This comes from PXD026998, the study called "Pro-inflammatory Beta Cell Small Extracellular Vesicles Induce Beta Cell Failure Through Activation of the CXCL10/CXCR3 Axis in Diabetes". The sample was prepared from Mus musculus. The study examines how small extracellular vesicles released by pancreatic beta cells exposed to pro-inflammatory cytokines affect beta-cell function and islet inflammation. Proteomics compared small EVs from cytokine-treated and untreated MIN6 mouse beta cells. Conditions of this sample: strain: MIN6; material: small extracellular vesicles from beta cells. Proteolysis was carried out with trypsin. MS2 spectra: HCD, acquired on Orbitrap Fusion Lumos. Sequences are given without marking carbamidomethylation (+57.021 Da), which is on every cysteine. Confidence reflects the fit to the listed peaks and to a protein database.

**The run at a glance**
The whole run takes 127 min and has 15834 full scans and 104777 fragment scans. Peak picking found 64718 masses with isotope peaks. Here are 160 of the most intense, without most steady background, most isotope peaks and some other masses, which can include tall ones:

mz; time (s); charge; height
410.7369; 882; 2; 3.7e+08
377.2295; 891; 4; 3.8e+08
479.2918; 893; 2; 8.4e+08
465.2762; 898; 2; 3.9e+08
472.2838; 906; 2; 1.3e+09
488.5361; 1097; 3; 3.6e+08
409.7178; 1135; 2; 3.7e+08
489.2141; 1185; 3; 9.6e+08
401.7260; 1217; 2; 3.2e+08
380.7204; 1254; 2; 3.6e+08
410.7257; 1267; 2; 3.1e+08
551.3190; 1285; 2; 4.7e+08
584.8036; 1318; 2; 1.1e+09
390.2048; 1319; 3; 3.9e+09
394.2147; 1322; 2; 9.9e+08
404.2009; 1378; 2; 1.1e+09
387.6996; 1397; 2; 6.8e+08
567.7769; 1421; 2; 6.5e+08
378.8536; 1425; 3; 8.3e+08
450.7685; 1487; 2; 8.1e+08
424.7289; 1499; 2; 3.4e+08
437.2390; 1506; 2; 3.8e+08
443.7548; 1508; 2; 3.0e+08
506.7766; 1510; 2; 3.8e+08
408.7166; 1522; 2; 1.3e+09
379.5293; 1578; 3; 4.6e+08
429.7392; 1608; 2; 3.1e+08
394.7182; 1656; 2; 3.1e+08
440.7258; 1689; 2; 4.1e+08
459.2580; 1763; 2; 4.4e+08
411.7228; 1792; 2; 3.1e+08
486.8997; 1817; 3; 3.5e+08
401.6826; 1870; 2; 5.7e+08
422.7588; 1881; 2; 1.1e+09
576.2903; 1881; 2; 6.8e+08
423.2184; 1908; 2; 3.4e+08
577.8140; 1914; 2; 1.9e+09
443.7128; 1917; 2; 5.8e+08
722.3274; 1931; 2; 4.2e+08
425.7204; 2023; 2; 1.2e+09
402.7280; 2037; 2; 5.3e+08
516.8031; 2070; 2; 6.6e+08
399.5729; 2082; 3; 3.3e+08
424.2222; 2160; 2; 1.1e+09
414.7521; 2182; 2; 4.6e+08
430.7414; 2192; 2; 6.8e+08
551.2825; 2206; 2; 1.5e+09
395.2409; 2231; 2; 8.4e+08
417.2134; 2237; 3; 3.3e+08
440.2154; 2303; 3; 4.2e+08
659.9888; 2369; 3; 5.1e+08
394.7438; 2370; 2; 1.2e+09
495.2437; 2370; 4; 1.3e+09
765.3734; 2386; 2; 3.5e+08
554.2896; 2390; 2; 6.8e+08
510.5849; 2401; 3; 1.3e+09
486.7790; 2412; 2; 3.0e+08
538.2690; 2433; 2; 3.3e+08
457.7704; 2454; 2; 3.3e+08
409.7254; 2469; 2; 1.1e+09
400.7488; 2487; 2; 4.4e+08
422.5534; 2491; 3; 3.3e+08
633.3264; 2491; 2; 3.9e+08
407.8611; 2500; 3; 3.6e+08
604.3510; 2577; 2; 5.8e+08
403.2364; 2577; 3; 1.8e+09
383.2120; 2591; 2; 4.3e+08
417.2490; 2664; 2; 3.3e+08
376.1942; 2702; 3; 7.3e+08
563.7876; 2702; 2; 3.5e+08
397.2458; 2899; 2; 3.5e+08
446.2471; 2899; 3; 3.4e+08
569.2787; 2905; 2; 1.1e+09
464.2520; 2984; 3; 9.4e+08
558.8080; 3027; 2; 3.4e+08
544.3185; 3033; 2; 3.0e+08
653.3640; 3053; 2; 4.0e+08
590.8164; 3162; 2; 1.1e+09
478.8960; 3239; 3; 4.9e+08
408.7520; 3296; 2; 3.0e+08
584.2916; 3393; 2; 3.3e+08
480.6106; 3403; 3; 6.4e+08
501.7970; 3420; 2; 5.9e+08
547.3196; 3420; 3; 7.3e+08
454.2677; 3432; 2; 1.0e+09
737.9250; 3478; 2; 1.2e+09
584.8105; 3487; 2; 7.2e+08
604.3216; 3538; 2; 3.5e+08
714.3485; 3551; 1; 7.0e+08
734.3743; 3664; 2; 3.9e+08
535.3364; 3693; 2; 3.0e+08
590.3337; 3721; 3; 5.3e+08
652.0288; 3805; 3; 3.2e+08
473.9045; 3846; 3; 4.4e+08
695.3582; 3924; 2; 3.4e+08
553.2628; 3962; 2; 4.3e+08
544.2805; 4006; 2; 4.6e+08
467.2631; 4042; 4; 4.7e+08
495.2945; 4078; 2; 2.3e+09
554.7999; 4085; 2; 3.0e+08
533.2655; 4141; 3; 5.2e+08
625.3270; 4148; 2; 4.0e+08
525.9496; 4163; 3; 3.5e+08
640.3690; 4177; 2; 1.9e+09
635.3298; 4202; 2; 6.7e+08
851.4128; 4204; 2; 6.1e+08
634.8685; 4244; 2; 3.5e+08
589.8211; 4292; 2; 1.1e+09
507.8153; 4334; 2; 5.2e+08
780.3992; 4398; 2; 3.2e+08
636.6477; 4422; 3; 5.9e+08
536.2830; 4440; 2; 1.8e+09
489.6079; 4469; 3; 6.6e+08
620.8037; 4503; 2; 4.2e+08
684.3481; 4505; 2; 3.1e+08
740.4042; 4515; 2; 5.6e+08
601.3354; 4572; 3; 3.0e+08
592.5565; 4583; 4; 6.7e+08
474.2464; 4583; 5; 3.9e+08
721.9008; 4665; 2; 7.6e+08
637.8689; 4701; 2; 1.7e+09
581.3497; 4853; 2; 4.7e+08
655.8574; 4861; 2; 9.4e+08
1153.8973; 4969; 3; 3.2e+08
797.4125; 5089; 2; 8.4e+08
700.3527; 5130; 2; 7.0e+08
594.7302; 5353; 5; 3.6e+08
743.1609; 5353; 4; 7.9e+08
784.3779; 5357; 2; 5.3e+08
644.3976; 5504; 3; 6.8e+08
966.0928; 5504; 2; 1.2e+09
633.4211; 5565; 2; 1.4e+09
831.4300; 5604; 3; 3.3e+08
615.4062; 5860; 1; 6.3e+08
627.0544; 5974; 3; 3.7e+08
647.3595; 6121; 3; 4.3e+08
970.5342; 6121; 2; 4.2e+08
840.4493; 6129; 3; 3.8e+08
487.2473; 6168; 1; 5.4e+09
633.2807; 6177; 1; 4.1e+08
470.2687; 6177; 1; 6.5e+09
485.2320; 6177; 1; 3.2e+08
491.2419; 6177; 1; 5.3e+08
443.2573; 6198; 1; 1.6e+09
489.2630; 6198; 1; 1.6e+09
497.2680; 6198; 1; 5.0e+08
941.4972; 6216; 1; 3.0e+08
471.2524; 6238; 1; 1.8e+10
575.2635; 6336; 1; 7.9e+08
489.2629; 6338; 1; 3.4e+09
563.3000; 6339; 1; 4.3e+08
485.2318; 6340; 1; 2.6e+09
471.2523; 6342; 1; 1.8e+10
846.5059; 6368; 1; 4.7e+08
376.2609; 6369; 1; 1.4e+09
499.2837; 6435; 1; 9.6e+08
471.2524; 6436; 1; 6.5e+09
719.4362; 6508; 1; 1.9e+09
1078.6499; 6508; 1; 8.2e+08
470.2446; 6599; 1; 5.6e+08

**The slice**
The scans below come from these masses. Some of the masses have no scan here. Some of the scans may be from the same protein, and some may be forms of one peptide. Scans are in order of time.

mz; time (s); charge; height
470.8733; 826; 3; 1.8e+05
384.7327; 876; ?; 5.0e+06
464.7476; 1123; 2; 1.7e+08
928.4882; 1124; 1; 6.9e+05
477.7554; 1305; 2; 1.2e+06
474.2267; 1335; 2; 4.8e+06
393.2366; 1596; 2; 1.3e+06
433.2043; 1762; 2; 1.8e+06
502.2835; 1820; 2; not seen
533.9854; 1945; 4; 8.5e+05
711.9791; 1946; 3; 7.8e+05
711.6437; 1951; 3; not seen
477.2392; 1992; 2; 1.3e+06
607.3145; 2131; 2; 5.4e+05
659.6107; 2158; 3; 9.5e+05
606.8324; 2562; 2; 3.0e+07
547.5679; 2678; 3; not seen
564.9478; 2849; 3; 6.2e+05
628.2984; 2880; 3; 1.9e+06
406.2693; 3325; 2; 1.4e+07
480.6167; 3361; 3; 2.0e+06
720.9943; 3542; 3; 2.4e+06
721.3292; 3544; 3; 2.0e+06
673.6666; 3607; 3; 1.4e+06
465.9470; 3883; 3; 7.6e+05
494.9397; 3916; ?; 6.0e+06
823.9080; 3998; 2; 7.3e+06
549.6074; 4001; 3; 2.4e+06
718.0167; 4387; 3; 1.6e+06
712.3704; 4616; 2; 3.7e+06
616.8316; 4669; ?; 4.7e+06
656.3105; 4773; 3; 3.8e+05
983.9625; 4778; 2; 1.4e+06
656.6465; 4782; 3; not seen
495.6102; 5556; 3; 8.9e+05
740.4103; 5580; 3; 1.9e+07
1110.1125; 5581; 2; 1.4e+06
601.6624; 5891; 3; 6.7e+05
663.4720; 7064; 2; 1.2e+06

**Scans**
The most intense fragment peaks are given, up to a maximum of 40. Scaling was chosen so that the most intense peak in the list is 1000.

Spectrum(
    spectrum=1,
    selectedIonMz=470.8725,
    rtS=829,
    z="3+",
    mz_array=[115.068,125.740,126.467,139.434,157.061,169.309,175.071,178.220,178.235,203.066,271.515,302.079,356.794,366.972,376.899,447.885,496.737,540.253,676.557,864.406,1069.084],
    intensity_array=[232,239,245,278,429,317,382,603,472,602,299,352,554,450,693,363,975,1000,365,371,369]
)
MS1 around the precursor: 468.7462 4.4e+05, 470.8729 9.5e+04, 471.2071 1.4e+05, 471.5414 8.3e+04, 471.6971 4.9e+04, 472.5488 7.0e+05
Assigned peaks: 175.071 a2 | 203.066 b2 | 496.737 y9(2+) | 540.253 y10(2+) | 864.406 y7
Plausible peptides:
1. SDESGAEETDKSR - 90%
Source protein: THO complex subunit 2 (Thoc2, B1AZI6)

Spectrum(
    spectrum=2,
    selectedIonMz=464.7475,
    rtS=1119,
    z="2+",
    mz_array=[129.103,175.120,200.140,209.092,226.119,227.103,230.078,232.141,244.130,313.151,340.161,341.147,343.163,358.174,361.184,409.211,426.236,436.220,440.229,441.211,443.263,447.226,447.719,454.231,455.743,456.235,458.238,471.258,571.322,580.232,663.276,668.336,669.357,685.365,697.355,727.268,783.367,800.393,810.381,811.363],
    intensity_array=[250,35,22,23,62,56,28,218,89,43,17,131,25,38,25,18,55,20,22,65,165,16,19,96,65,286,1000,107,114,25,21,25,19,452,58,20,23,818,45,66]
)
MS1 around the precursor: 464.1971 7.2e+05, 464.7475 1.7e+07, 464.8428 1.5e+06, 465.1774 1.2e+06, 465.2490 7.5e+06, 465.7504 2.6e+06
Assigned peaks: 175.120 y1 | 226.119 b2-H2O | 227.103 b2-NH3 | 230.078 internal-DN | 232.141 y2 | 244.130 b2 | 340.161 b3-H2O | 341.147 b3-NH3 | 343.163 internal-DNI | 358.174 b3 | 361.184 y3 | 440.229 y4-H2O | 441.211 y4-NH3 | 443.263 a4 | 454.231 b4-NH3 | 455.743 prec-H2O(2+) | 456.235 prec-NH3(2+) | 458.238 y4 | 471.258 b4 | 571.322 y5 | 668.336 y6-NH3 | 669.357 a6 | 685.365 y6 | 697.355 b6 | 783.367 y7-NH3 | 800.393 y7
Plausible peptides:
1. KDNIPEGR - 99%

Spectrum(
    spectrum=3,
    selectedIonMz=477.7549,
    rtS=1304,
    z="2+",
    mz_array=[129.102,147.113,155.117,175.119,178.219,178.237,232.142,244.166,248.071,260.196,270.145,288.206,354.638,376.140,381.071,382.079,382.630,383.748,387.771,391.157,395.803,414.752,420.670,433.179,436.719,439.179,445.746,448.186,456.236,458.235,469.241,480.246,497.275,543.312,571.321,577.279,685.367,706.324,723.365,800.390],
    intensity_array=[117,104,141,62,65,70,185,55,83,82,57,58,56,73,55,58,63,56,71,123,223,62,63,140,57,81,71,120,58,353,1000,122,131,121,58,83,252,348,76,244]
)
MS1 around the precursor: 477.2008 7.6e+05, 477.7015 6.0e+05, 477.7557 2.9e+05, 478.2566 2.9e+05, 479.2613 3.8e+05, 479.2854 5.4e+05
Relative to scan 2, this peptide measures about 26.01 Da heavier. Recurring here: that scan's y1, y2, y4, y5, y6 and y7. Moved by the same mass: scan 2's b2 to 270.145, b4 to 497.275, b6 to 723.365.
Assigned peaks: 155.117 b1 | 175.119 y1 | 232.142 y2 | 270.145 b2 | 458.235 y4 | 469.241 prec-NH3(2+) | 480.246 b4-NH3 | 497.275 b4 | 571.321 y5 | 685.367 y6 | 723.365 b6 | 800.390 y7
Plausible peptides:
1. (+26)-KDNIPEGR - 90%

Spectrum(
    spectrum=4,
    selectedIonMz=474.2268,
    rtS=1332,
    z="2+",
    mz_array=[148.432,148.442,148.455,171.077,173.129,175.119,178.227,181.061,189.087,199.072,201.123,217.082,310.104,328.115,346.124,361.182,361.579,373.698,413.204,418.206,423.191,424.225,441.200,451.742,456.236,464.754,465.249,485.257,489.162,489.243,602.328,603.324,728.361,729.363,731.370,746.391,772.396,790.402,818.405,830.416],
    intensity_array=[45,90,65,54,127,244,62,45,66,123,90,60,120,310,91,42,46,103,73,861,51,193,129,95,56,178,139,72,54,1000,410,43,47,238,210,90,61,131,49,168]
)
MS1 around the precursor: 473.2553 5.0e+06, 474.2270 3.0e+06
Assigned peaks: 175.119 y1 | 189.087 a2 | 199.072 b2-H2O | 217.082 b2 | 328.115 b3-H2O | 346.124 b3 | 361.182 y3 | 418.206 y4 | 441.200 b4-H2O | 489.243 y5 | 602.328 y6 | 731.370 y7 | 818.405 y8
Plausible peptides:
1. ESELAGADR - 99%
Source protein: Proenkephalin-B (Pdyn, O35852)

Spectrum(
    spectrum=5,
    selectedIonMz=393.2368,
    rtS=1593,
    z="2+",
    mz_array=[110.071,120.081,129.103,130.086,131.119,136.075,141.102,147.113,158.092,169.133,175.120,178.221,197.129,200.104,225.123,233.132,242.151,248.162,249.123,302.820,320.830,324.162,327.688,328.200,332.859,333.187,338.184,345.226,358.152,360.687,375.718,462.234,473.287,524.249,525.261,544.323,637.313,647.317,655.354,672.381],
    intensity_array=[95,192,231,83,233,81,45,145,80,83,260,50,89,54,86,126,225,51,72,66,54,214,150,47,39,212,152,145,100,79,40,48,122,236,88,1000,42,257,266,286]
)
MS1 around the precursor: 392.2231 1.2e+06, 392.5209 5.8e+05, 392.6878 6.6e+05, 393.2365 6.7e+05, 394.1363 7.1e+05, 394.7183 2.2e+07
Assigned peaks: 158.092 y1-NH3 | 175.120 y1 | 200.104 internal-QA | 225.123 b2-NH3 | 242.151 b2 | 328.200 y3-NH3 | 345.226 y3 | 473.287 y4 | 544.323 y5 | 655.354 y6-NH3 | 672.381 y6
Plausible peptides:
1. LQAQGIR - 90%
Source protein: Uridine 5'-monophosphate synthase (Umps, P13439)

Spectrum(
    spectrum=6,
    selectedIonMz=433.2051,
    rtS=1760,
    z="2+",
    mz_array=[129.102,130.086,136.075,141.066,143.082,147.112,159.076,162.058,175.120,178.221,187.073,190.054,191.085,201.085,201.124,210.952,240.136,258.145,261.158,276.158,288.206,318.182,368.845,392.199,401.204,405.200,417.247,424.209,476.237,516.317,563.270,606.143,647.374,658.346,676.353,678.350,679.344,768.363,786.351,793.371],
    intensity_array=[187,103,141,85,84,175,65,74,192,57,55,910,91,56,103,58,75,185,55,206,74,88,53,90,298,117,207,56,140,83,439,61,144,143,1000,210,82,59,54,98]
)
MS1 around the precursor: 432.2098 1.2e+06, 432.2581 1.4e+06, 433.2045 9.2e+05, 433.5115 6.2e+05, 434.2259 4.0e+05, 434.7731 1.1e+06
Assigned peaks: 129.102 y1-H2O | 130.086 y1-NH3 | 141.066 internal-SA-H2O | 147.112 y1 | 159.076 internal-SA | 162.058 a1 | 190.054 b1 | 201.124 internal-LS | 258.145 y2-H2O | 276.158 y2 | 401.204 prec-CH4SO(2+) | 405.200 y3 | 476.237 y4 | 563.270 y5 | 658.346 y6-H2O | 676.353 y6
Plausible peptides:
1. (ac)-M(ox)LSAEEK - 99%

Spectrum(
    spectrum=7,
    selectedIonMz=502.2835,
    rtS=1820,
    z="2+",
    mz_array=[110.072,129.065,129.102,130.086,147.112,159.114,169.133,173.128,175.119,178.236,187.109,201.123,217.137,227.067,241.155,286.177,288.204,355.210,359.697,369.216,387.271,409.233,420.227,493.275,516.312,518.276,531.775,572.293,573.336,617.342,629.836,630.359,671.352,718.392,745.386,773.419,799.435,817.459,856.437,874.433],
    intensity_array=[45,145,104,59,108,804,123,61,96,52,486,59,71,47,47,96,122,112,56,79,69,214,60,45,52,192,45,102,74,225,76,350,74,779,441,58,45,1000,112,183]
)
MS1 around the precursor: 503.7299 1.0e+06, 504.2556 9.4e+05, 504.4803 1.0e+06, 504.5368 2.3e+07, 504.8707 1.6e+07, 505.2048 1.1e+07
Assigned peaks: 110.072 immonium H | 129.102 y1-H2O | 130.086 y1-NH3 | 147.112 y1 | 159.114 a2 | 187.109 b2 | 201.123 y2-NH3 | 286.177 b3 | 355.210 y3 | 359.697 y6(2+) | 369.216 b4-H2O | 409.233 y7(2+) | 420.227 b8-H2O(2+) | 493.275 prec-H2O(2+) | 518.276 y4 | 617.342 y5 | 718.392 y6 | 817.459 y7
Plausible peptides:
1. SVVTVYHAK - 99%

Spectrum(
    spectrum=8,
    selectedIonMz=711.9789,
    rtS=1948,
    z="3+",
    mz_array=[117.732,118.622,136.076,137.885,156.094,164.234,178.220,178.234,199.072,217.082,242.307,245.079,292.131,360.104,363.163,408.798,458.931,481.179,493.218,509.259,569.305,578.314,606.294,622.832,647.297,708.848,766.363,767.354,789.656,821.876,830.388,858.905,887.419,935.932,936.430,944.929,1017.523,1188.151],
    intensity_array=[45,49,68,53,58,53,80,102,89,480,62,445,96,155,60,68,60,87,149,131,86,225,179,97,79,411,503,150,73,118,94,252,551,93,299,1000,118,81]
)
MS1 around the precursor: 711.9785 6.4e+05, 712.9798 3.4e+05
Assigned peaks: 136.076 immonium Y | 217.082 a2 | 245.079 b2 | 360.104 b3 | 509.259 y8(2+) | 622.832 y10(2+) | 708.848 y12(2+) | 766.363 y13(2+) | 821.876 y14-NH3(2+) | 830.388 y14(2+) | 858.905 y15(2+) | 887.419 y16(2+) | 935.932 y17-H2O(2+) | 936.430 y17-H2O(2+) 13C | 944.929 y17(2+) | 1017.523 y8
Plausible peptides:
1. DEDGGQDGDQVGHEDLYKR isolated at M+1 - 90%
Source protein: Proenkephalin-B (Pdyn, O35852)

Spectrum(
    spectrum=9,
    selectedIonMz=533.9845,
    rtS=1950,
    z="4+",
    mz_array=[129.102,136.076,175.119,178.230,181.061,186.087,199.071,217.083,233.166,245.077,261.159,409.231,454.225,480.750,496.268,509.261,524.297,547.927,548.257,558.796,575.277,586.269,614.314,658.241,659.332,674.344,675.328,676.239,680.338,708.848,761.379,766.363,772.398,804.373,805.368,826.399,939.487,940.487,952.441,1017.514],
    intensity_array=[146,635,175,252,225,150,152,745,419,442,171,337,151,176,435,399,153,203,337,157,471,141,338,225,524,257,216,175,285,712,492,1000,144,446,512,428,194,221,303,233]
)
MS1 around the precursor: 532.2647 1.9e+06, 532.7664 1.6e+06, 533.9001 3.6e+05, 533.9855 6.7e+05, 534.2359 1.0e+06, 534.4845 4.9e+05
Assigned peaks: 136.076 immonium Y | 175.119 y1 | 186.087 internal-GQ | 217.083 a2 | 245.077 b2 | 480.750 y7(2+) | 509.261 y8(2+) | 558.796 y9(2+) | 614.314 y10-NH3(2+) | 680.338 y11(2+) | 708.848 y12(2+) | 766.363 y13(2+) | 1017.514 y8
Plausible peptides:
1. DEDGGQDGDQVGHEDLYKR - 90%
Source protein: Proenkephalin-B (Pdyn, O35852)

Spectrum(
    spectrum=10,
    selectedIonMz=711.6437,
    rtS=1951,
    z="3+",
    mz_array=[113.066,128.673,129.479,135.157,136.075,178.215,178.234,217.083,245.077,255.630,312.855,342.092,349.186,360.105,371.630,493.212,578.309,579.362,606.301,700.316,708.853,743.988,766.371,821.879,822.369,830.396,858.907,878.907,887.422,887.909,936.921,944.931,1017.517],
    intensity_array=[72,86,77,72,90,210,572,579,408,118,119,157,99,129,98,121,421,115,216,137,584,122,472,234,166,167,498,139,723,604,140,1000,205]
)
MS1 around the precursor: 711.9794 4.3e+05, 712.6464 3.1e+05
The same neutral mass as scan 9, at another charge and at about the same time. The peaks in common include that scan's b2, y8, y12(2+) and y13(2+).
Assigned peaks: 136.075 immonium Y | 217.083 a2 | 245.077 b2 | 342.092 b3-H2O | 360.105 b3 | 579.362 y4 | 708.853 y12(2+) | 766.371 y13(2+) | 821.879 y14-NH3(2+) | 830.396 y14(2+) | 858.907 y15(2+) | 878.907 y16-NH3(2+) | 887.422 y16(2+) | 944.931 y17(2+) | 1017.517 y8
Plausible peptides:
1. DEDGGQDGDQVGHEDLYKR - 90%
Source protein: Proenkephalin-B (Pdyn, O35852)

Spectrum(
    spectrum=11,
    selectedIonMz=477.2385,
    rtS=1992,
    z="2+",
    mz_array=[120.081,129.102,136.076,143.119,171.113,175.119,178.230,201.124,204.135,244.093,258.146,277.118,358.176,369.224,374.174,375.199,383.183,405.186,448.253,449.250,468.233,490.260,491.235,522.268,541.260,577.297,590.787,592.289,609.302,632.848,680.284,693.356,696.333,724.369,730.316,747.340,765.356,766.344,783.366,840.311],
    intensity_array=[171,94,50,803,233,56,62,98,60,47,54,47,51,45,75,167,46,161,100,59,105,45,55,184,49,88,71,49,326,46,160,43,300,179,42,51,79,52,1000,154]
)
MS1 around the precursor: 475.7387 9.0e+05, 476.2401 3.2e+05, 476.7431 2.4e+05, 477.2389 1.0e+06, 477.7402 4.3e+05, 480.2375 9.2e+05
Assigned peaks: 120.081 immonium F | 129.102 y1-H2O | 143.119 a2 | 171.113 b2 | 201.124 internal-LS | 204.135 y2 | 258.146 b3 | 358.176 y4-NH3 | 375.199 y4 | 383.183 y8-H2O(2+) | 468.233 prec-H2O(2+) | 522.268 y5 | 609.302 y6 | 696.333 y7 | 765.356 y8-H2O | 766.344 y8-NH3 | 783.366 y8
Plausible peptides:
1. GLSSSFGNGK - 99%
Source protein: Proenkephalin-B (Pdyn, O35852)

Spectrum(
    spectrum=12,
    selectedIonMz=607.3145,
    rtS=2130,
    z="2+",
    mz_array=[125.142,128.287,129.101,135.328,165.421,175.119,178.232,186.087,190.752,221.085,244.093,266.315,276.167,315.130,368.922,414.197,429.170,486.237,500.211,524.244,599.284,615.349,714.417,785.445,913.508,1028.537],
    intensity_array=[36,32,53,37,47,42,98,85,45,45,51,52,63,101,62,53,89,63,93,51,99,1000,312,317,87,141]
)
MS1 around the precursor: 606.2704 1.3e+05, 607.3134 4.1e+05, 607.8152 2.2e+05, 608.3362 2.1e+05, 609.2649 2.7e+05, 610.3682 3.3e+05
Assigned peaks: 175.119 y1 | 186.087 b2 | 244.093 internal-DQ | 276.167 y2 | 315.130 internal-DQA | 414.197 internal-DQAV | 429.170 b4 | 500.211 b5 | 599.284 b6 | 615.349 y5 | 714.417 y6 | 785.445 y7 | 913.508 y8 | 1028.537 y9
Plausible peptides:
1. ANDQAVPIETR - 99%

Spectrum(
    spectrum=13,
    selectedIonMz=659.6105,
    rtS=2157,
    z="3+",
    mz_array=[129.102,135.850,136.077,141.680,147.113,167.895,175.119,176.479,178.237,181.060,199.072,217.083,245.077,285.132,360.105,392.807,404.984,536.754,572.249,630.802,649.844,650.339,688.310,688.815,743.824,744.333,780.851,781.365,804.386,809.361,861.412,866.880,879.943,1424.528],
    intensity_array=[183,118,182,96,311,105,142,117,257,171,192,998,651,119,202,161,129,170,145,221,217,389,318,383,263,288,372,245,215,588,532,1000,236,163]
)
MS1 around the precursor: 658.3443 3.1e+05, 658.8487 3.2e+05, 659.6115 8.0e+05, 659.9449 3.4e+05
Compared with scan 9, the neutral mass is about 156.10 Da lighter. Shared peaks include that scan's b2. Moved by the same mass, divided by the ion's charge: that scan's y8 to 861.412 (y7 here), y12(2+) to 630.802 (y11(2+) here), y13(2+) to 688.310 (y12(2+) here).
Assigned peaks: 129.102 y1-H2O | 136.077 immonium Y | 147.113 y1 | 217.083 a2 | 245.077 b2 | 360.105 b3 | 630.802 y11(2+) | 688.310 y12(2+) | 688.815 y12(2+) 13C | 743.824 y13-NH3(2+) | 780.851 y14(2+) | 804.386 y6 | 809.361 y15(2+) | 861.412 y7 | 866.880 y16(2+)
Plausible peptides:
1. DEDGGQDGDQVGHEDLYK - 90%
Source protein: Proenkephalin-B (Pdyn, O35852)

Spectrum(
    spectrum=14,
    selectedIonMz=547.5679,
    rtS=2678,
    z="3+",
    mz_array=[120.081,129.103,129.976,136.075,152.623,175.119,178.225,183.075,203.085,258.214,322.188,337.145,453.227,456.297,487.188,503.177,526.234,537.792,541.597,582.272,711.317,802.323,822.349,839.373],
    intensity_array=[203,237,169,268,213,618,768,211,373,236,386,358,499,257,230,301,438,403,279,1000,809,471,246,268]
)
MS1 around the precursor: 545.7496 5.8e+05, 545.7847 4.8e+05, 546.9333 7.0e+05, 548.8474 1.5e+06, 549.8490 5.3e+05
Assigned peaks: 120.081 immonium F | 175.119 y1 | 322.188 y2 | 337.145 b6(2+) | 453.227 y3 | 503.177 b4 | 526.234 prec-CH4SO(3+) | 582.272 y4 | 711.317 y5 | 802.323 b7 | 822.349 y6-NH3 | 839.373 y6
Plausible peptides:
1. M(ox)MSHVAEQEEMFR - 70%
2. MM(ox)SHVAEQEEMFR - 30%
The doubt is over which residue is modified.

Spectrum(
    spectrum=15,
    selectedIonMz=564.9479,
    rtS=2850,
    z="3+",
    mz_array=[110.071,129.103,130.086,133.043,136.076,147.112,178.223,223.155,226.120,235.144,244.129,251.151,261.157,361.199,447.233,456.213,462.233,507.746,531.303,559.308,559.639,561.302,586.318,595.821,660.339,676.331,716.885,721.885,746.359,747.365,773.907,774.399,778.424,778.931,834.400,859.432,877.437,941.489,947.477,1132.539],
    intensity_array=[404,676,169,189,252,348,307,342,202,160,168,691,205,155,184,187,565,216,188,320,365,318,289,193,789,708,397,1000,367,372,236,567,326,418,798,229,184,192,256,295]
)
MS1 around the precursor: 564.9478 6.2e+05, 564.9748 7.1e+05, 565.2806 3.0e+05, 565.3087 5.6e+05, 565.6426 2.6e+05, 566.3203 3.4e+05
Assigned peaks: 133.043 immonium C(cam) | 456.213 b4-NH3 | 462.233 y4 | 561.302 y5 | 586.318 b5 | 676.331 y6 | 746.359 b6 | 747.365 y7 | 834.400 y8 | 859.432 b7 | 947.477 y9 | 1132.539 b10
Plausible peptides:
1. KETNLCLSADVSEAR - 99%
Source protein: Uridine 5'-monophosphate synthase (Umps, P13439)

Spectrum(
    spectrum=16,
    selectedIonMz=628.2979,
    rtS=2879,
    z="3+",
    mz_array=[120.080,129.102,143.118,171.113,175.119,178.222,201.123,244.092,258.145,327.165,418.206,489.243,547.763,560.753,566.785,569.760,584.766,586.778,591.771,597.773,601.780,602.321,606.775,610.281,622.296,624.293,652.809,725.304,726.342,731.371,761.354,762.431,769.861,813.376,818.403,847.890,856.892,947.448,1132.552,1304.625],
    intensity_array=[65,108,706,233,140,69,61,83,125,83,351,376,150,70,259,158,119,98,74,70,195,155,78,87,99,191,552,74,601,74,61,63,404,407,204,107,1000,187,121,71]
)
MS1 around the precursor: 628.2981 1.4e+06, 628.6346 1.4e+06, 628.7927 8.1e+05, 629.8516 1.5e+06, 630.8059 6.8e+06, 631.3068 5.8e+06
Against scan 4, the neutral mass is about 935.43 Da heavier. Shared peaks include that scan's y1, y4, y5, y7 and y8.
Assigned peaks: 120.080 immonium F | 143.118 a2 | 171.113 b2 | 175.119 y1 | 201.123 internal-LS | 244.092 internal-GAD | 258.145 b3 | 327.165 b4-H2O | 418.206 y4 | 489.243 y5 | 566.785 y11(2+) | 622.296 prec-H2O(3+) | 624.293 y12(2+) | 652.809 y13(2+) | 726.342 y14(2+) | 731.371 y7 | 761.354 y15-NH3(2+) | 769.861 y15(2+) | 813.376 y16(2+) | 818.403 y8 | 847.890 y17-H2O(2+) | 856.892 y17(2+) | 947.448 y9 | 1132.552 y11
Plausible peptides:
1. GLSSSFGN(deam)GKESELAGADR - 99%
Source protein: Proenkephalin-B (Pdyn, O35852)

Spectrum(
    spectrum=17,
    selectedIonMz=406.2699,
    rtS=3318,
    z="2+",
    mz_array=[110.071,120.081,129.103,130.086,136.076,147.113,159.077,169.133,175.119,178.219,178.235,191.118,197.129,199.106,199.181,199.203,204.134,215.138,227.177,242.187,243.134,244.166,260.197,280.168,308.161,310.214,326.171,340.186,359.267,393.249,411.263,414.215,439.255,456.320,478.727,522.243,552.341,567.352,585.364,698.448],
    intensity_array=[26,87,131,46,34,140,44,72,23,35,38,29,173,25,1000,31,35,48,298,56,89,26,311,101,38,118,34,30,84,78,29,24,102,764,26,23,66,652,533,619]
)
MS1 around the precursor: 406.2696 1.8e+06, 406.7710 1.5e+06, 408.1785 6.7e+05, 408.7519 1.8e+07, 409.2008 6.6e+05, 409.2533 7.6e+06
Assigned peaks: 129.103 y1-H2O | 130.086 y1-NH3 | 147.113 y1 | 169.133 internal-PV-CO | 197.129 internal-PV | 199.181 a2 | 215.138 internal-LE-CO | 227.177 b2 | 242.187 y2-H2O | 243.134 internal-LE | 260.197 y2 | 308.161 internal-EPV-H2O | 310.214 internal-PVL | 326.171 internal-EPV | 340.186 internal-LEP | 359.267 y3 | 439.255 internal-LEPV | 456.320 y4 | 552.341 b5 | 567.352 y5-H2O | 585.364 y5 | 698.448 y6
Plausible peptides:
1. LLEPVLK - 98%
Source protein: Proenkephalin-B (Pdyn, O35852) (or a close relative)

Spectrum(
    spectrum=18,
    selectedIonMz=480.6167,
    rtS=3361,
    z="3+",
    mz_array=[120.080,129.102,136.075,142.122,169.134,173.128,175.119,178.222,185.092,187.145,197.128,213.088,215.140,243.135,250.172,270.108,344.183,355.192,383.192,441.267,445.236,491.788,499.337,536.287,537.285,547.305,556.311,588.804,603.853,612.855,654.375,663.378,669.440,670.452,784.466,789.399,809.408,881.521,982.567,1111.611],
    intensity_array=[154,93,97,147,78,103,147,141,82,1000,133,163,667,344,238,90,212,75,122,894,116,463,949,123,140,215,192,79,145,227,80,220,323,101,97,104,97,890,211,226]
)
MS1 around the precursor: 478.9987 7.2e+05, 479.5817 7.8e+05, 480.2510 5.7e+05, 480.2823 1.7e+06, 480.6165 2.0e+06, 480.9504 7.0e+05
Assigned peaks: 129.102 y1-H2O | 187.145 a2 | 197.128 b2-H2O | 215.140 b2 | 491.788 y8(2+) | 547.305 y9-H2O(2+) | 556.311 y9(2+) | 603.853 y10-H2O(2+) | 612.855 y10(2+) | 654.375 y11-H2O(2+) | 663.378 y11(2+) | 982.567 y8 | 1111.611 y9
Plausible peptides:
1. ITLEDVISHRKK isolated at M+1 - 55%
2. another sequence or form - 45%
Source protein: Ras GTPase-activating-like protein IQGAP2 (Iqgap2, Q3UQ44), if the peptide is right

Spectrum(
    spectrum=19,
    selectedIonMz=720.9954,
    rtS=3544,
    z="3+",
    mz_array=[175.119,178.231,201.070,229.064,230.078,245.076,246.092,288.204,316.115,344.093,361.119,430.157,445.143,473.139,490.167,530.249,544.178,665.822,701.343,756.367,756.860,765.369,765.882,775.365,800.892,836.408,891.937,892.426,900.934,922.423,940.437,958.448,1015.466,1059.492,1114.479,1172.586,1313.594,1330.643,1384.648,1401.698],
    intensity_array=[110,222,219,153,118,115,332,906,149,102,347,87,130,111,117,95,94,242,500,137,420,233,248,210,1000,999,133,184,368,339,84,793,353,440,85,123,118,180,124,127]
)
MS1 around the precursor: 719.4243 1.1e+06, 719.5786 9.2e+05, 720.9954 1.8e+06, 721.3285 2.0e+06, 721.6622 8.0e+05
Assigned peaks: 175.119 y1 | 229.064 b2-NH3 | 230.078 internal-ND | 245.076 internal-DE | 246.092 b2 | 288.204 y2 | 316.115 internal-DEA | 344.093 b3-NH3 | 361.119 b3 | 430.157 internal-NDEA | 473.139 b4-NH3 | 490.167 b4 | 530.249 y8(2+) | 544.178 b5-NH3 | 665.822 y11(2+) | 701.343 y12(2+) | 756.367 y13-H2O(2+) | 756.860 y13-NH3(2+) | 765.369 y13(2+) | 775.365 y6 | 800.892 y14(2+) | 836.408 y15(2+) | 891.937 y16-H2O(2+) | 892.426 y16-NH3(2+) | 900.934 y16(2+) | 922.423 y7 | 958.448 y17(2+) | 1015.466 y18(2+) | 1059.492 y8 | 1172.586 y9 | 1330.643 y11 | 1384.648 y12-NH3 | 1401.698 y12
Plausible peptides:
1. MNDEAAQAGTLHFNEEDLR - 99%
Source protein: Proenkephalin-B (Pdyn, O35852)

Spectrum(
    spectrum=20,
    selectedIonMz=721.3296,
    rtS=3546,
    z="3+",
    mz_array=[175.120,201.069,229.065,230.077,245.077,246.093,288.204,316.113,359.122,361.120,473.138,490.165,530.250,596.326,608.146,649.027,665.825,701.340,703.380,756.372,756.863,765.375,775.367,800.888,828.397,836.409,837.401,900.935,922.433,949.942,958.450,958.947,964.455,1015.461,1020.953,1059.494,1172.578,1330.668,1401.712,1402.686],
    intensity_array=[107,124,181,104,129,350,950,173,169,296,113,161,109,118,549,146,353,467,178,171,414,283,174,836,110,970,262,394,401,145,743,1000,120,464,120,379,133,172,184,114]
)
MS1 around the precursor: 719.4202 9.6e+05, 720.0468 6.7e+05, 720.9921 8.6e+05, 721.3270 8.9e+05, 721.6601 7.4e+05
Assigned peaks: 175.120 y1 | 229.065 b2-NH3 | 230.077 internal-ND | 245.077 internal-DE | 246.093 b2 | 288.204 y2 | 316.113 internal-DEA | 359.122 internal-NDE | 361.120 b3 | 473.138 b4-NH3 | 490.165 b4 | 530.250 y8(2+) | 665.825 y11(2+) | 701.340 y12(2+) | 756.372 y13-H2O(2+) | 756.863 y13-NH3(2+) | 765.375 y13(2+) | 775.367 y6 | 800.888 y14(2+) | 836.409 y15(2+) | 900.935 y16(2+) | 922.433 y7 | 949.942 y17-NH3(2+) | 958.450 y17(2+) | 958.947 y17(2+) 13C | 1015.461 y18(2+) | 1059.494 y8 | 1172.578 y9
Plausible peptides:
1. MNDEAAQAGTLHFNEEDLR isolated at M+1 - 99%
Source protein: Proenkephalin-B (Pdyn, O35852)

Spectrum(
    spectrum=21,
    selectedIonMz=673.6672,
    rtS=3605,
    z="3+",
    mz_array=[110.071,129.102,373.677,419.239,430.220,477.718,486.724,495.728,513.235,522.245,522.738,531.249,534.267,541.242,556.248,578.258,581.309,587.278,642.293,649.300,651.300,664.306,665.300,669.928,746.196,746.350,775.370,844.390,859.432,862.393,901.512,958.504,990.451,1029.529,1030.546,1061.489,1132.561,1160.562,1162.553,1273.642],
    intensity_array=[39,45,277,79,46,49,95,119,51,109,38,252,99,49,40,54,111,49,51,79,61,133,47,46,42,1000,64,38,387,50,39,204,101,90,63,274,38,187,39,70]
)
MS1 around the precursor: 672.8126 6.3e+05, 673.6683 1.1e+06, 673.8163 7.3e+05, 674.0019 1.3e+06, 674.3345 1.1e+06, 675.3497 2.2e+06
Assigned peaks: 373.677 y6(2+) | 419.239 y3 | 430.220 y7(2+) | 486.724 b9-H2O(2+) | 495.728 b9(2+) | 522.245 b10-H2O(2+) | 522.738 b10-NH3(2+) | 531.249 b10(2+) | 534.267 y4 | 587.278 b5 | 649.300 y5 | 746.350 y6 | 775.370 b7 | 844.390 b8-H2O | 859.432 y7 | 862.393 b8 | 958.504 y8 | 990.451 b9 | 1029.529 y9 | 1061.489 b10 | 1132.561 a11 | 1160.562 b11 | 1273.642 b12
Plausible peptides:
1. SERDVSTSQAVLPDDFPR - 99%
Source protein: Insulin-like growth factor 2 (Igf2, P09535)

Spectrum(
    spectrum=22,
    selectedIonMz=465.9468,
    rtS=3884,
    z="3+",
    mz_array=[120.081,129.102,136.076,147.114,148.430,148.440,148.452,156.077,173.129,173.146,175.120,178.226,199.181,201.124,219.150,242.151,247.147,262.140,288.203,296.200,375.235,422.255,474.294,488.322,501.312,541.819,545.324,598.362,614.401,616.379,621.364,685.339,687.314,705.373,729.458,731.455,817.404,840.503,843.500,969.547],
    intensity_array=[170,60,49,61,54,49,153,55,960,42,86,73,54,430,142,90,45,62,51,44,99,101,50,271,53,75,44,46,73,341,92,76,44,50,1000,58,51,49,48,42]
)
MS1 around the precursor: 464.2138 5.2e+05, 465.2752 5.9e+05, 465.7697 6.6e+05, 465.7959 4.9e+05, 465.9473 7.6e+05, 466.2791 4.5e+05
Assigned peaks: 129.102 y1-H2O | 147.114 y1 | 173.129 a2 | 201.124 b2 | 296.200 b3-H2O | 541.819 y10(2+) | 598.362 y11(2+) | 840.503 y8 | 969.547 y9
Plausible peptides:
1. LSLIESHVVALSK - 90%
Source protein: EF-hand calcium-binding domain-containing protein 14 (Efcab14, Q8BGQ6)

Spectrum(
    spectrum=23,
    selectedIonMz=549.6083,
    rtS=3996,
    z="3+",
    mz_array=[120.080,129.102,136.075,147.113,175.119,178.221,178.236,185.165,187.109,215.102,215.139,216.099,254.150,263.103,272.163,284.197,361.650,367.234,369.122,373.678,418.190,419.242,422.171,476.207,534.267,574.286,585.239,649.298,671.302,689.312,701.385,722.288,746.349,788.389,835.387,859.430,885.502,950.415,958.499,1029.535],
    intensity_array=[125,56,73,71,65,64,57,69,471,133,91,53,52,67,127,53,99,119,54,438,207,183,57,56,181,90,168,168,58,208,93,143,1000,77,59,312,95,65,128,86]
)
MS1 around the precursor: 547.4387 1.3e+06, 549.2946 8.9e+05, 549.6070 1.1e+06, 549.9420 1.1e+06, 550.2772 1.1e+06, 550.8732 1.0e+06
Relative to scan 21, this peptide measures about 372.18 Da lighter. Shared peaks include that scan's y3, y4, y5, y6, y6(2+), y7, y8 and y9. Moved by the same mass: scan 21's b5 to 215.102 (b2 here), b10 to 689.312 (b7 here), b11 to 788.389 (b8 here).
Assigned peaks: 120.080 immonium F | 175.119 y1 | 187.109 a2 | 215.102 b2 | 216.099 internal-SQ | 263.103 internal-DF | 284.197 internal-AVL | 373.678 y6(2+) | 419.242 y3 | 534.267 y4 | 649.298 y5 | 671.302 b7-H2O | 689.312 b7 | 746.349 y6 | 788.389 b8 | 859.430 y7 | 958.499 y8 | 1029.535 y9
Plausible peptides:
1. DVSTSQAVLPDDFPR - 99%
Source protein: Insulin-like growth factor 2 (Igf2, P09535)

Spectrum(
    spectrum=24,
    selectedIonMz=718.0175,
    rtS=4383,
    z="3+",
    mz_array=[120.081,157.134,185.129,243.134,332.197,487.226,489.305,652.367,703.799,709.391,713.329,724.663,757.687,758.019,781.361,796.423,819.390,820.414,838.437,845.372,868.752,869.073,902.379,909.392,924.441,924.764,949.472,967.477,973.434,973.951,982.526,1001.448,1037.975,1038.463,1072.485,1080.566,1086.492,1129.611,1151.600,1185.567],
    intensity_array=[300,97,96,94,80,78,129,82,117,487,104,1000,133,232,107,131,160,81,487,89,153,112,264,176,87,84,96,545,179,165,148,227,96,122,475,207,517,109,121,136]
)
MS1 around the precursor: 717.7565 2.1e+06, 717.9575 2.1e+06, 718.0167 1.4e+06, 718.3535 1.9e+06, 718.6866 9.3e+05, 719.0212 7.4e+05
Assigned peaks: 157.134 internal-AL-CO | 185.129 internal-AL | 243.134 internal-LE | 489.305 y5 | 652.367 y6 | 709.391 y7 | 713.329 b13-H2O(2+) | 838.437 y8 | 902.379 b8 | 949.472 y9-H2O | 967.477 y9 | 1001.448 b9 | 1072.485 b10 | 1080.566 y10 | 1151.600 y11 | 1185.567 b11
Plausible peptides:
1. GKDDLEDEVALEEGYSALAK - 90%
Source protein: Proenkephalin-B (Pdyn, O35852)

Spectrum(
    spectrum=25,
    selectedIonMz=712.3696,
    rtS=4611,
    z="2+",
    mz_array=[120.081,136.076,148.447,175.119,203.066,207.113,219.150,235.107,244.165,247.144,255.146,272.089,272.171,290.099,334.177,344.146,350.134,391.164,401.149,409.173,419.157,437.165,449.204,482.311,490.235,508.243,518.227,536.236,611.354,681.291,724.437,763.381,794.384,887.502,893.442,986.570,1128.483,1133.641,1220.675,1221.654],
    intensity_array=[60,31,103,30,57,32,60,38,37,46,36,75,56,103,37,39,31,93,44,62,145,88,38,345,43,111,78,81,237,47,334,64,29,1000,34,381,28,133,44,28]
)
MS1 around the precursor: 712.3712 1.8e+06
Assigned peaks: 120.081 immonium F | 175.119 y1 | 203.066 b2 | 272.089 b3-H2O | 290.099 b3 | 409.173 a4 | 419.157 b4-H2O | 437.165 b4 | 986.570 y8 | 1133.641 y9 | 1220.675 y10
Plausible peptides:
1. DSSFQSRQVGRR isolated at M+1 - 60%
2. another sequence or form - 40%
Source protein: DNA polymerase delta catalytic subunit (Pold1, P52431), if the peptide is right

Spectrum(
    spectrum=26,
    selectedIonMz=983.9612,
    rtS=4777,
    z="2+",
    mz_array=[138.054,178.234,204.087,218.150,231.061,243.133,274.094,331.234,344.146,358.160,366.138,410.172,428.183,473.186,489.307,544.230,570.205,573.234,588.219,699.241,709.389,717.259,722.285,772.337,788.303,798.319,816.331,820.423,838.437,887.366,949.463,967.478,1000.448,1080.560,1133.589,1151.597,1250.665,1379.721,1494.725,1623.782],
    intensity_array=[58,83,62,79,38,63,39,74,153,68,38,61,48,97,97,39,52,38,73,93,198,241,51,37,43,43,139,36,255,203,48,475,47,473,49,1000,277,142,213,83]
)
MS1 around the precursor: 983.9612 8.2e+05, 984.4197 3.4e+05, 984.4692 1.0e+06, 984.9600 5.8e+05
Against scan 24, the neutral mass is about 185.12 Da lighter. The peaks in common include that scan's y5, y7, y8, y9, y10 and y11. Shifted by that mass: that scan's b8 to 717.259 (b6 here), b9 to 816.331 (b7 here), b10 to 887.366 (b8 here), b11 to 1000.448 (b9 here).
Assigned peaks: 218.150 y2 | 231.061 b2 | 243.133 internal-LE | 331.234 y3 | 344.146 b3 | 358.160 internal-DLE | 473.186 b4 | 489.307 y5 | 570.205 b5-H2O | 588.219 b5 | 699.241 b6-H2O | 709.389 y7 | 717.259 b6 | 798.319 b7-H2O | 816.331 b7 | 820.423 y8-H2O | 838.437 y8 | 887.366 b8 | 949.463 y9-H2O | 967.478 y9 | 1000.448 b9 | 1080.560 y10 | 1133.589 y11-H2O | 1151.597 y11 | 1250.665 y12 | 1379.721 y13 | 1494.725 y14 | 1623.782 y15
Plausible peptides:
1. DDLEDEVALEEGYSALAK - 99%
Source protein: Proenkephalin-B (Pdyn, O35852)

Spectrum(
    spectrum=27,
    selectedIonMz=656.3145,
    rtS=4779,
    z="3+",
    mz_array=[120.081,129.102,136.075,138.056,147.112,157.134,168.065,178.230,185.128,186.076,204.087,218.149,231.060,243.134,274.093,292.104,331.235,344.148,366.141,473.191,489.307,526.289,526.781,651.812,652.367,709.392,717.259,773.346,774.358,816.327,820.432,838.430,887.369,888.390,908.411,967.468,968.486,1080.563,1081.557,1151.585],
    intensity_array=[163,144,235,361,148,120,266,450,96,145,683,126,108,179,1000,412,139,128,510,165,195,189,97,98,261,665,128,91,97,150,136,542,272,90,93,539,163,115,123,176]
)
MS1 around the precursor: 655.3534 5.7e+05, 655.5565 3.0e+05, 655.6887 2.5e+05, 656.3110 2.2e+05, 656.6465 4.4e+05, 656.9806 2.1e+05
Same neutral mass as scan 26, in a different charge state and at about the same time. The peaks in common include scan 26's y2, y3, y5, y7, y8, y9, y10 and y11.
Assigned peaks: 129.102 y1-H2O | 136.075 immonium Y | 147.112 y1 | 157.134 internal-AL-CO | 185.128 internal-AL | 218.149 y2 | 231.060 b2 | 243.134 internal-LE | 331.235 y3 | 344.148 b3 | 473.191 b4 | 489.307 y5 | 652.367 y6 | 709.392 y7 | 717.259 b6 | 816.327 b7 | 820.432 y8-H2O | 838.430 y8 | 887.369 b8 | 967.468 y9 | 1080.563 y10 | 1151.585 y11
Plausible peptides:
1. DDLEDEVALEEGYSALAK - 99%
Source protein: Proenkephalin-B (Pdyn, O35852)

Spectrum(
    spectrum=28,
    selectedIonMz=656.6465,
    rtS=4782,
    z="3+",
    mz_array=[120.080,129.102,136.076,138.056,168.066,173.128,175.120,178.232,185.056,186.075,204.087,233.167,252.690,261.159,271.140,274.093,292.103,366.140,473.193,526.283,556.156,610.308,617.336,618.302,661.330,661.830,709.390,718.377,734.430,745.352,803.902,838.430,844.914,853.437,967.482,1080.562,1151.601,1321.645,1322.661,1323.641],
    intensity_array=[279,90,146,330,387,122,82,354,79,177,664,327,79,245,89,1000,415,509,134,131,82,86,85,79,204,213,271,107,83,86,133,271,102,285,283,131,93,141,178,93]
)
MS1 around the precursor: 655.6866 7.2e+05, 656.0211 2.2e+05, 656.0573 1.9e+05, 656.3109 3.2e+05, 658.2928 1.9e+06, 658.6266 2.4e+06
Assigned peaks: 129.102 y1-H2O | 136.076 immonium Y | 473.193 b4 | 617.336 y12-NH3(2+) | 709.390 y7 | 838.430 y8 | 967.482 y9 | 1080.562 y10 | 1151.601 y11
Plausible peptides:
1. DDLEDEVALEEGYSALAK isolated at M+1 - 90%
Source protein: Proenkephalin-B (Pdyn, O35852)

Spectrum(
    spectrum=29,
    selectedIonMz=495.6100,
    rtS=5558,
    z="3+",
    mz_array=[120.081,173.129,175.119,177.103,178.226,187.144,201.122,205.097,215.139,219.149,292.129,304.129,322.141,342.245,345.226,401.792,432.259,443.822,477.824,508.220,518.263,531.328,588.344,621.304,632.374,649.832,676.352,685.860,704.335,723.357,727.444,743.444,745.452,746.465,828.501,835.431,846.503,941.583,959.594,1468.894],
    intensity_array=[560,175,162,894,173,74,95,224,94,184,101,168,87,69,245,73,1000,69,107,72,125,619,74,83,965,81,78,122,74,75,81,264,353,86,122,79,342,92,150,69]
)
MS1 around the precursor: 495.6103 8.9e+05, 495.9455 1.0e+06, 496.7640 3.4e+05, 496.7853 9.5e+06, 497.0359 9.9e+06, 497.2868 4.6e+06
Assigned peaks: 120.081 immonium F | 173.129 internal-TV-CO | 175.119 y1 | 177.103 a2 | 187.144 internal-LT-CO | 201.122 internal-TV | 205.097 b2 | 215.139 internal-LT | 292.129 b3 | 304.129 internal-FSS-H2O | 322.141 internal-FSS | 345.226 y3 | 432.259 y4 | 508.220 b5-H2O | 531.328 y5 | 588.344 y11-H2O(2+) | 621.304 b6-H2O | 632.374 y6 | 727.444 y7-H2O | 745.452 y7 | 828.501 y8-H2O | 835.431 b8-H2O | 846.503 y8 | 941.583 y9-H2O | 959.594 y9
Plausible peptides:
1. GFSSFLTLTVSGLR - 99%
Source protein: Proenkephalin-B (Pdyn, O35852)

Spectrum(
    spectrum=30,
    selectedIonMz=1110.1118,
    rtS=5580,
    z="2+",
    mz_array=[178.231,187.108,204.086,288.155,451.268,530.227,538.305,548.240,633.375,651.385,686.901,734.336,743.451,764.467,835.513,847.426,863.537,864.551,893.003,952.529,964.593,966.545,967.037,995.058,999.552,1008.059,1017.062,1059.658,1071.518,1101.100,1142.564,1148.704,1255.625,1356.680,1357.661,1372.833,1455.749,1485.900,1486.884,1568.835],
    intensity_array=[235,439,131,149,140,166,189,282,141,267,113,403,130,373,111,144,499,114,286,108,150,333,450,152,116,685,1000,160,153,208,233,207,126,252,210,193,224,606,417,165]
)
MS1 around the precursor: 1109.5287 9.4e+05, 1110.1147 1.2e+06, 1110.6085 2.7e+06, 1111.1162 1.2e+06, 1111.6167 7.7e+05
Assigned peaks: 187.108 y2 | 288.155 y3 | 451.268 b4 | 538.305 b5 | 548.240 internal-PSDFT | 633.375 b6-H2O | 651.385 b6 | 686.901 b13(2+) | 734.336 y7 | 743.451 b14(2+) | 764.467 b7 | 847.426 y8 | 863.537 b8 | 893.003 b17(2+) | 964.593 b9 | 966.545 b18(2+) | 1008.059 b19-H2O(2+) | 1017.062 b19(2+) | 1059.658 b10-H2O | 1071.518 y10 | 1101.100 prec-H2O(2+) | 1142.564 y11 | 1148.704 b11 | 1255.625 y12 | 1356.680 y13 | 1455.749 y14 | 1485.900 b14 | 1568.835 y15
Plausible peptides:
1. LLSHSLLVTLASHLPSDFTPA - 99%

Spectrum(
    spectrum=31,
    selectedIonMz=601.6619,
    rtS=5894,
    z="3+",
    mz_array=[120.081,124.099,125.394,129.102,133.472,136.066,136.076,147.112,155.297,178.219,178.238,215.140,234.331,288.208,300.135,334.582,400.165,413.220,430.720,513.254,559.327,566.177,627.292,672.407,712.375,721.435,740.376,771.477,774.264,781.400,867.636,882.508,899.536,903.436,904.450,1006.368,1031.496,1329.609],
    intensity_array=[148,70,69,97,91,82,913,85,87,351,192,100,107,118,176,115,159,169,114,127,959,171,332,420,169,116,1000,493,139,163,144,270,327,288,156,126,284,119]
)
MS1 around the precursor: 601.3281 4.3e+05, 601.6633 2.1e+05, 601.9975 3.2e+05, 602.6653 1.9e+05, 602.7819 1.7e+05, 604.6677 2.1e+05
Assigned peaks: no assignments
Plausible peptides: no confident match

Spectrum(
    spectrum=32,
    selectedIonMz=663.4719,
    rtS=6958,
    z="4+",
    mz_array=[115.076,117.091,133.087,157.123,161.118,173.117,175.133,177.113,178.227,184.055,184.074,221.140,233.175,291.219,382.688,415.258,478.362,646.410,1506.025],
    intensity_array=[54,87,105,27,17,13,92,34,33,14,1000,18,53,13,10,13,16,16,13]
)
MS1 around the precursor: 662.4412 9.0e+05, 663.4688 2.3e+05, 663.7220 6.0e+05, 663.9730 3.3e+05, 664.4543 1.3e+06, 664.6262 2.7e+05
Assigned peaks: no assignments
Plausible peptides: unknown

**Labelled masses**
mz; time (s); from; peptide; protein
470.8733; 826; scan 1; SDESGAEETDKSR; Thoc2
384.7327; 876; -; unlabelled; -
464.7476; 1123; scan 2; KDNIPEGR; -
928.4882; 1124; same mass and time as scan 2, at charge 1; KDNIPEGR; -
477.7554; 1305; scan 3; (+26)-KDNIPEGR; -
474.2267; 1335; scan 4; ESELAGADR; Pdyn
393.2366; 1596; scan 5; LQAQGIR; Umps
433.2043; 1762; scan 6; (ac)-M(ox)LSAEEK; -
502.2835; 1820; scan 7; SVVTVYHAK; -
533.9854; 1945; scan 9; DEDGGQDGDQVGHEDLYKR; Pdyn
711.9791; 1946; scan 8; DEDGGQDGDQVGHEDLYKR isolated at M+1; Pdyn
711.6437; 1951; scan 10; DEDGGQDGDQVGHEDLYKR; Pdyn
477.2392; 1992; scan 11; GLSSSFGNGK; Pdyn
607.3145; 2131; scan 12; ANDQAVPIETR; -
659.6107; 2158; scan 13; DEDGGQDGDQVGHEDLYK; Pdyn
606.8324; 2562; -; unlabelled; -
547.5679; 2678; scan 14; M(ox)MSHVAEQEEMFR (site uncertain); -
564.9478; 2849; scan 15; KETNLCLSADVSEAR; Umps
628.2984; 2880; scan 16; GLSSSFGN(deam)GKESELAGADR; Pdyn
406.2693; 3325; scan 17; LLEPVLK; Pdyn (or a close relative)
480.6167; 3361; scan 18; ITLEDVISHRKK isolated at M+1 (uncertain); Iqgap2, if the peptide is right
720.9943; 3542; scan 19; MNDEAAQAGTLHFNEEDLR; Pdyn
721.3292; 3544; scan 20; MNDEAAQAGTLHFNEEDLR isolated at M+1; Pdyn
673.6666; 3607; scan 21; SERDVSTSQAVLPDDFPR; Igf2
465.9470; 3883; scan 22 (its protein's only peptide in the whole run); LSLIESHVVALSK; Efcab14 (rests on one peptide)
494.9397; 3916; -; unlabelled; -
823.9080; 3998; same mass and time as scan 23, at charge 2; DVSTSQAVLPDDFPR; Igf2
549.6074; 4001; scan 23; DVSTSQAVLPDDFPR; Igf2
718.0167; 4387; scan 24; GKDDLEDEVALEEGYSALAK; Pdyn
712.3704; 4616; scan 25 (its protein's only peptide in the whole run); DSSFQSRQVGRR isolated at M+1 (uncertain); Pold1, if the peptide is right (rests on one peptide)
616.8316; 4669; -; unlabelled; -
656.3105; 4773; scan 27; DDLEDEVALEEGYSALAK; Pdyn
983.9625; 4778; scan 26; DDLEDEVALEEGYSALAK; Pdyn
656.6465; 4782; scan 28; DDLEDEVALEEGYSALAK isolated at M+1; Pdyn
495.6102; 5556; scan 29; GFSSFLTLTVSGLR; Pdyn
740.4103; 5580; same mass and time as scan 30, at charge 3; LLSHSLLVTLASHLPSDFTPA; -
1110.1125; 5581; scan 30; LLSHSLLVTLASHLPSDFTPA; -
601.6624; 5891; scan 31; unlabelled; -
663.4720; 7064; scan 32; unlabelled; -

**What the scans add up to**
- Scans 4, 8, 9, 10, 11, 13, 16, 17, 19, 20, 24, 26, 27, 28 and 29: 10 peptides of Proenkephalin-B (Pdyn, O35852). These scans cover residues 65-105, 123-160 and 183-201 of its 248 residues. 1 of the peptides could also come from a close relative.
- Scans 5 and 15: 2 peptides of Uridine 5'-monophosphate synthase (Umps, P13439). These scans cover residues 163-169 and 250-264 of its 481 residues.
- Scans 21 and 23: 2 peptides of Insulin-like growth factor 2 (Igf2, P09535). These scans cover residues 90-107 of its 180 residues.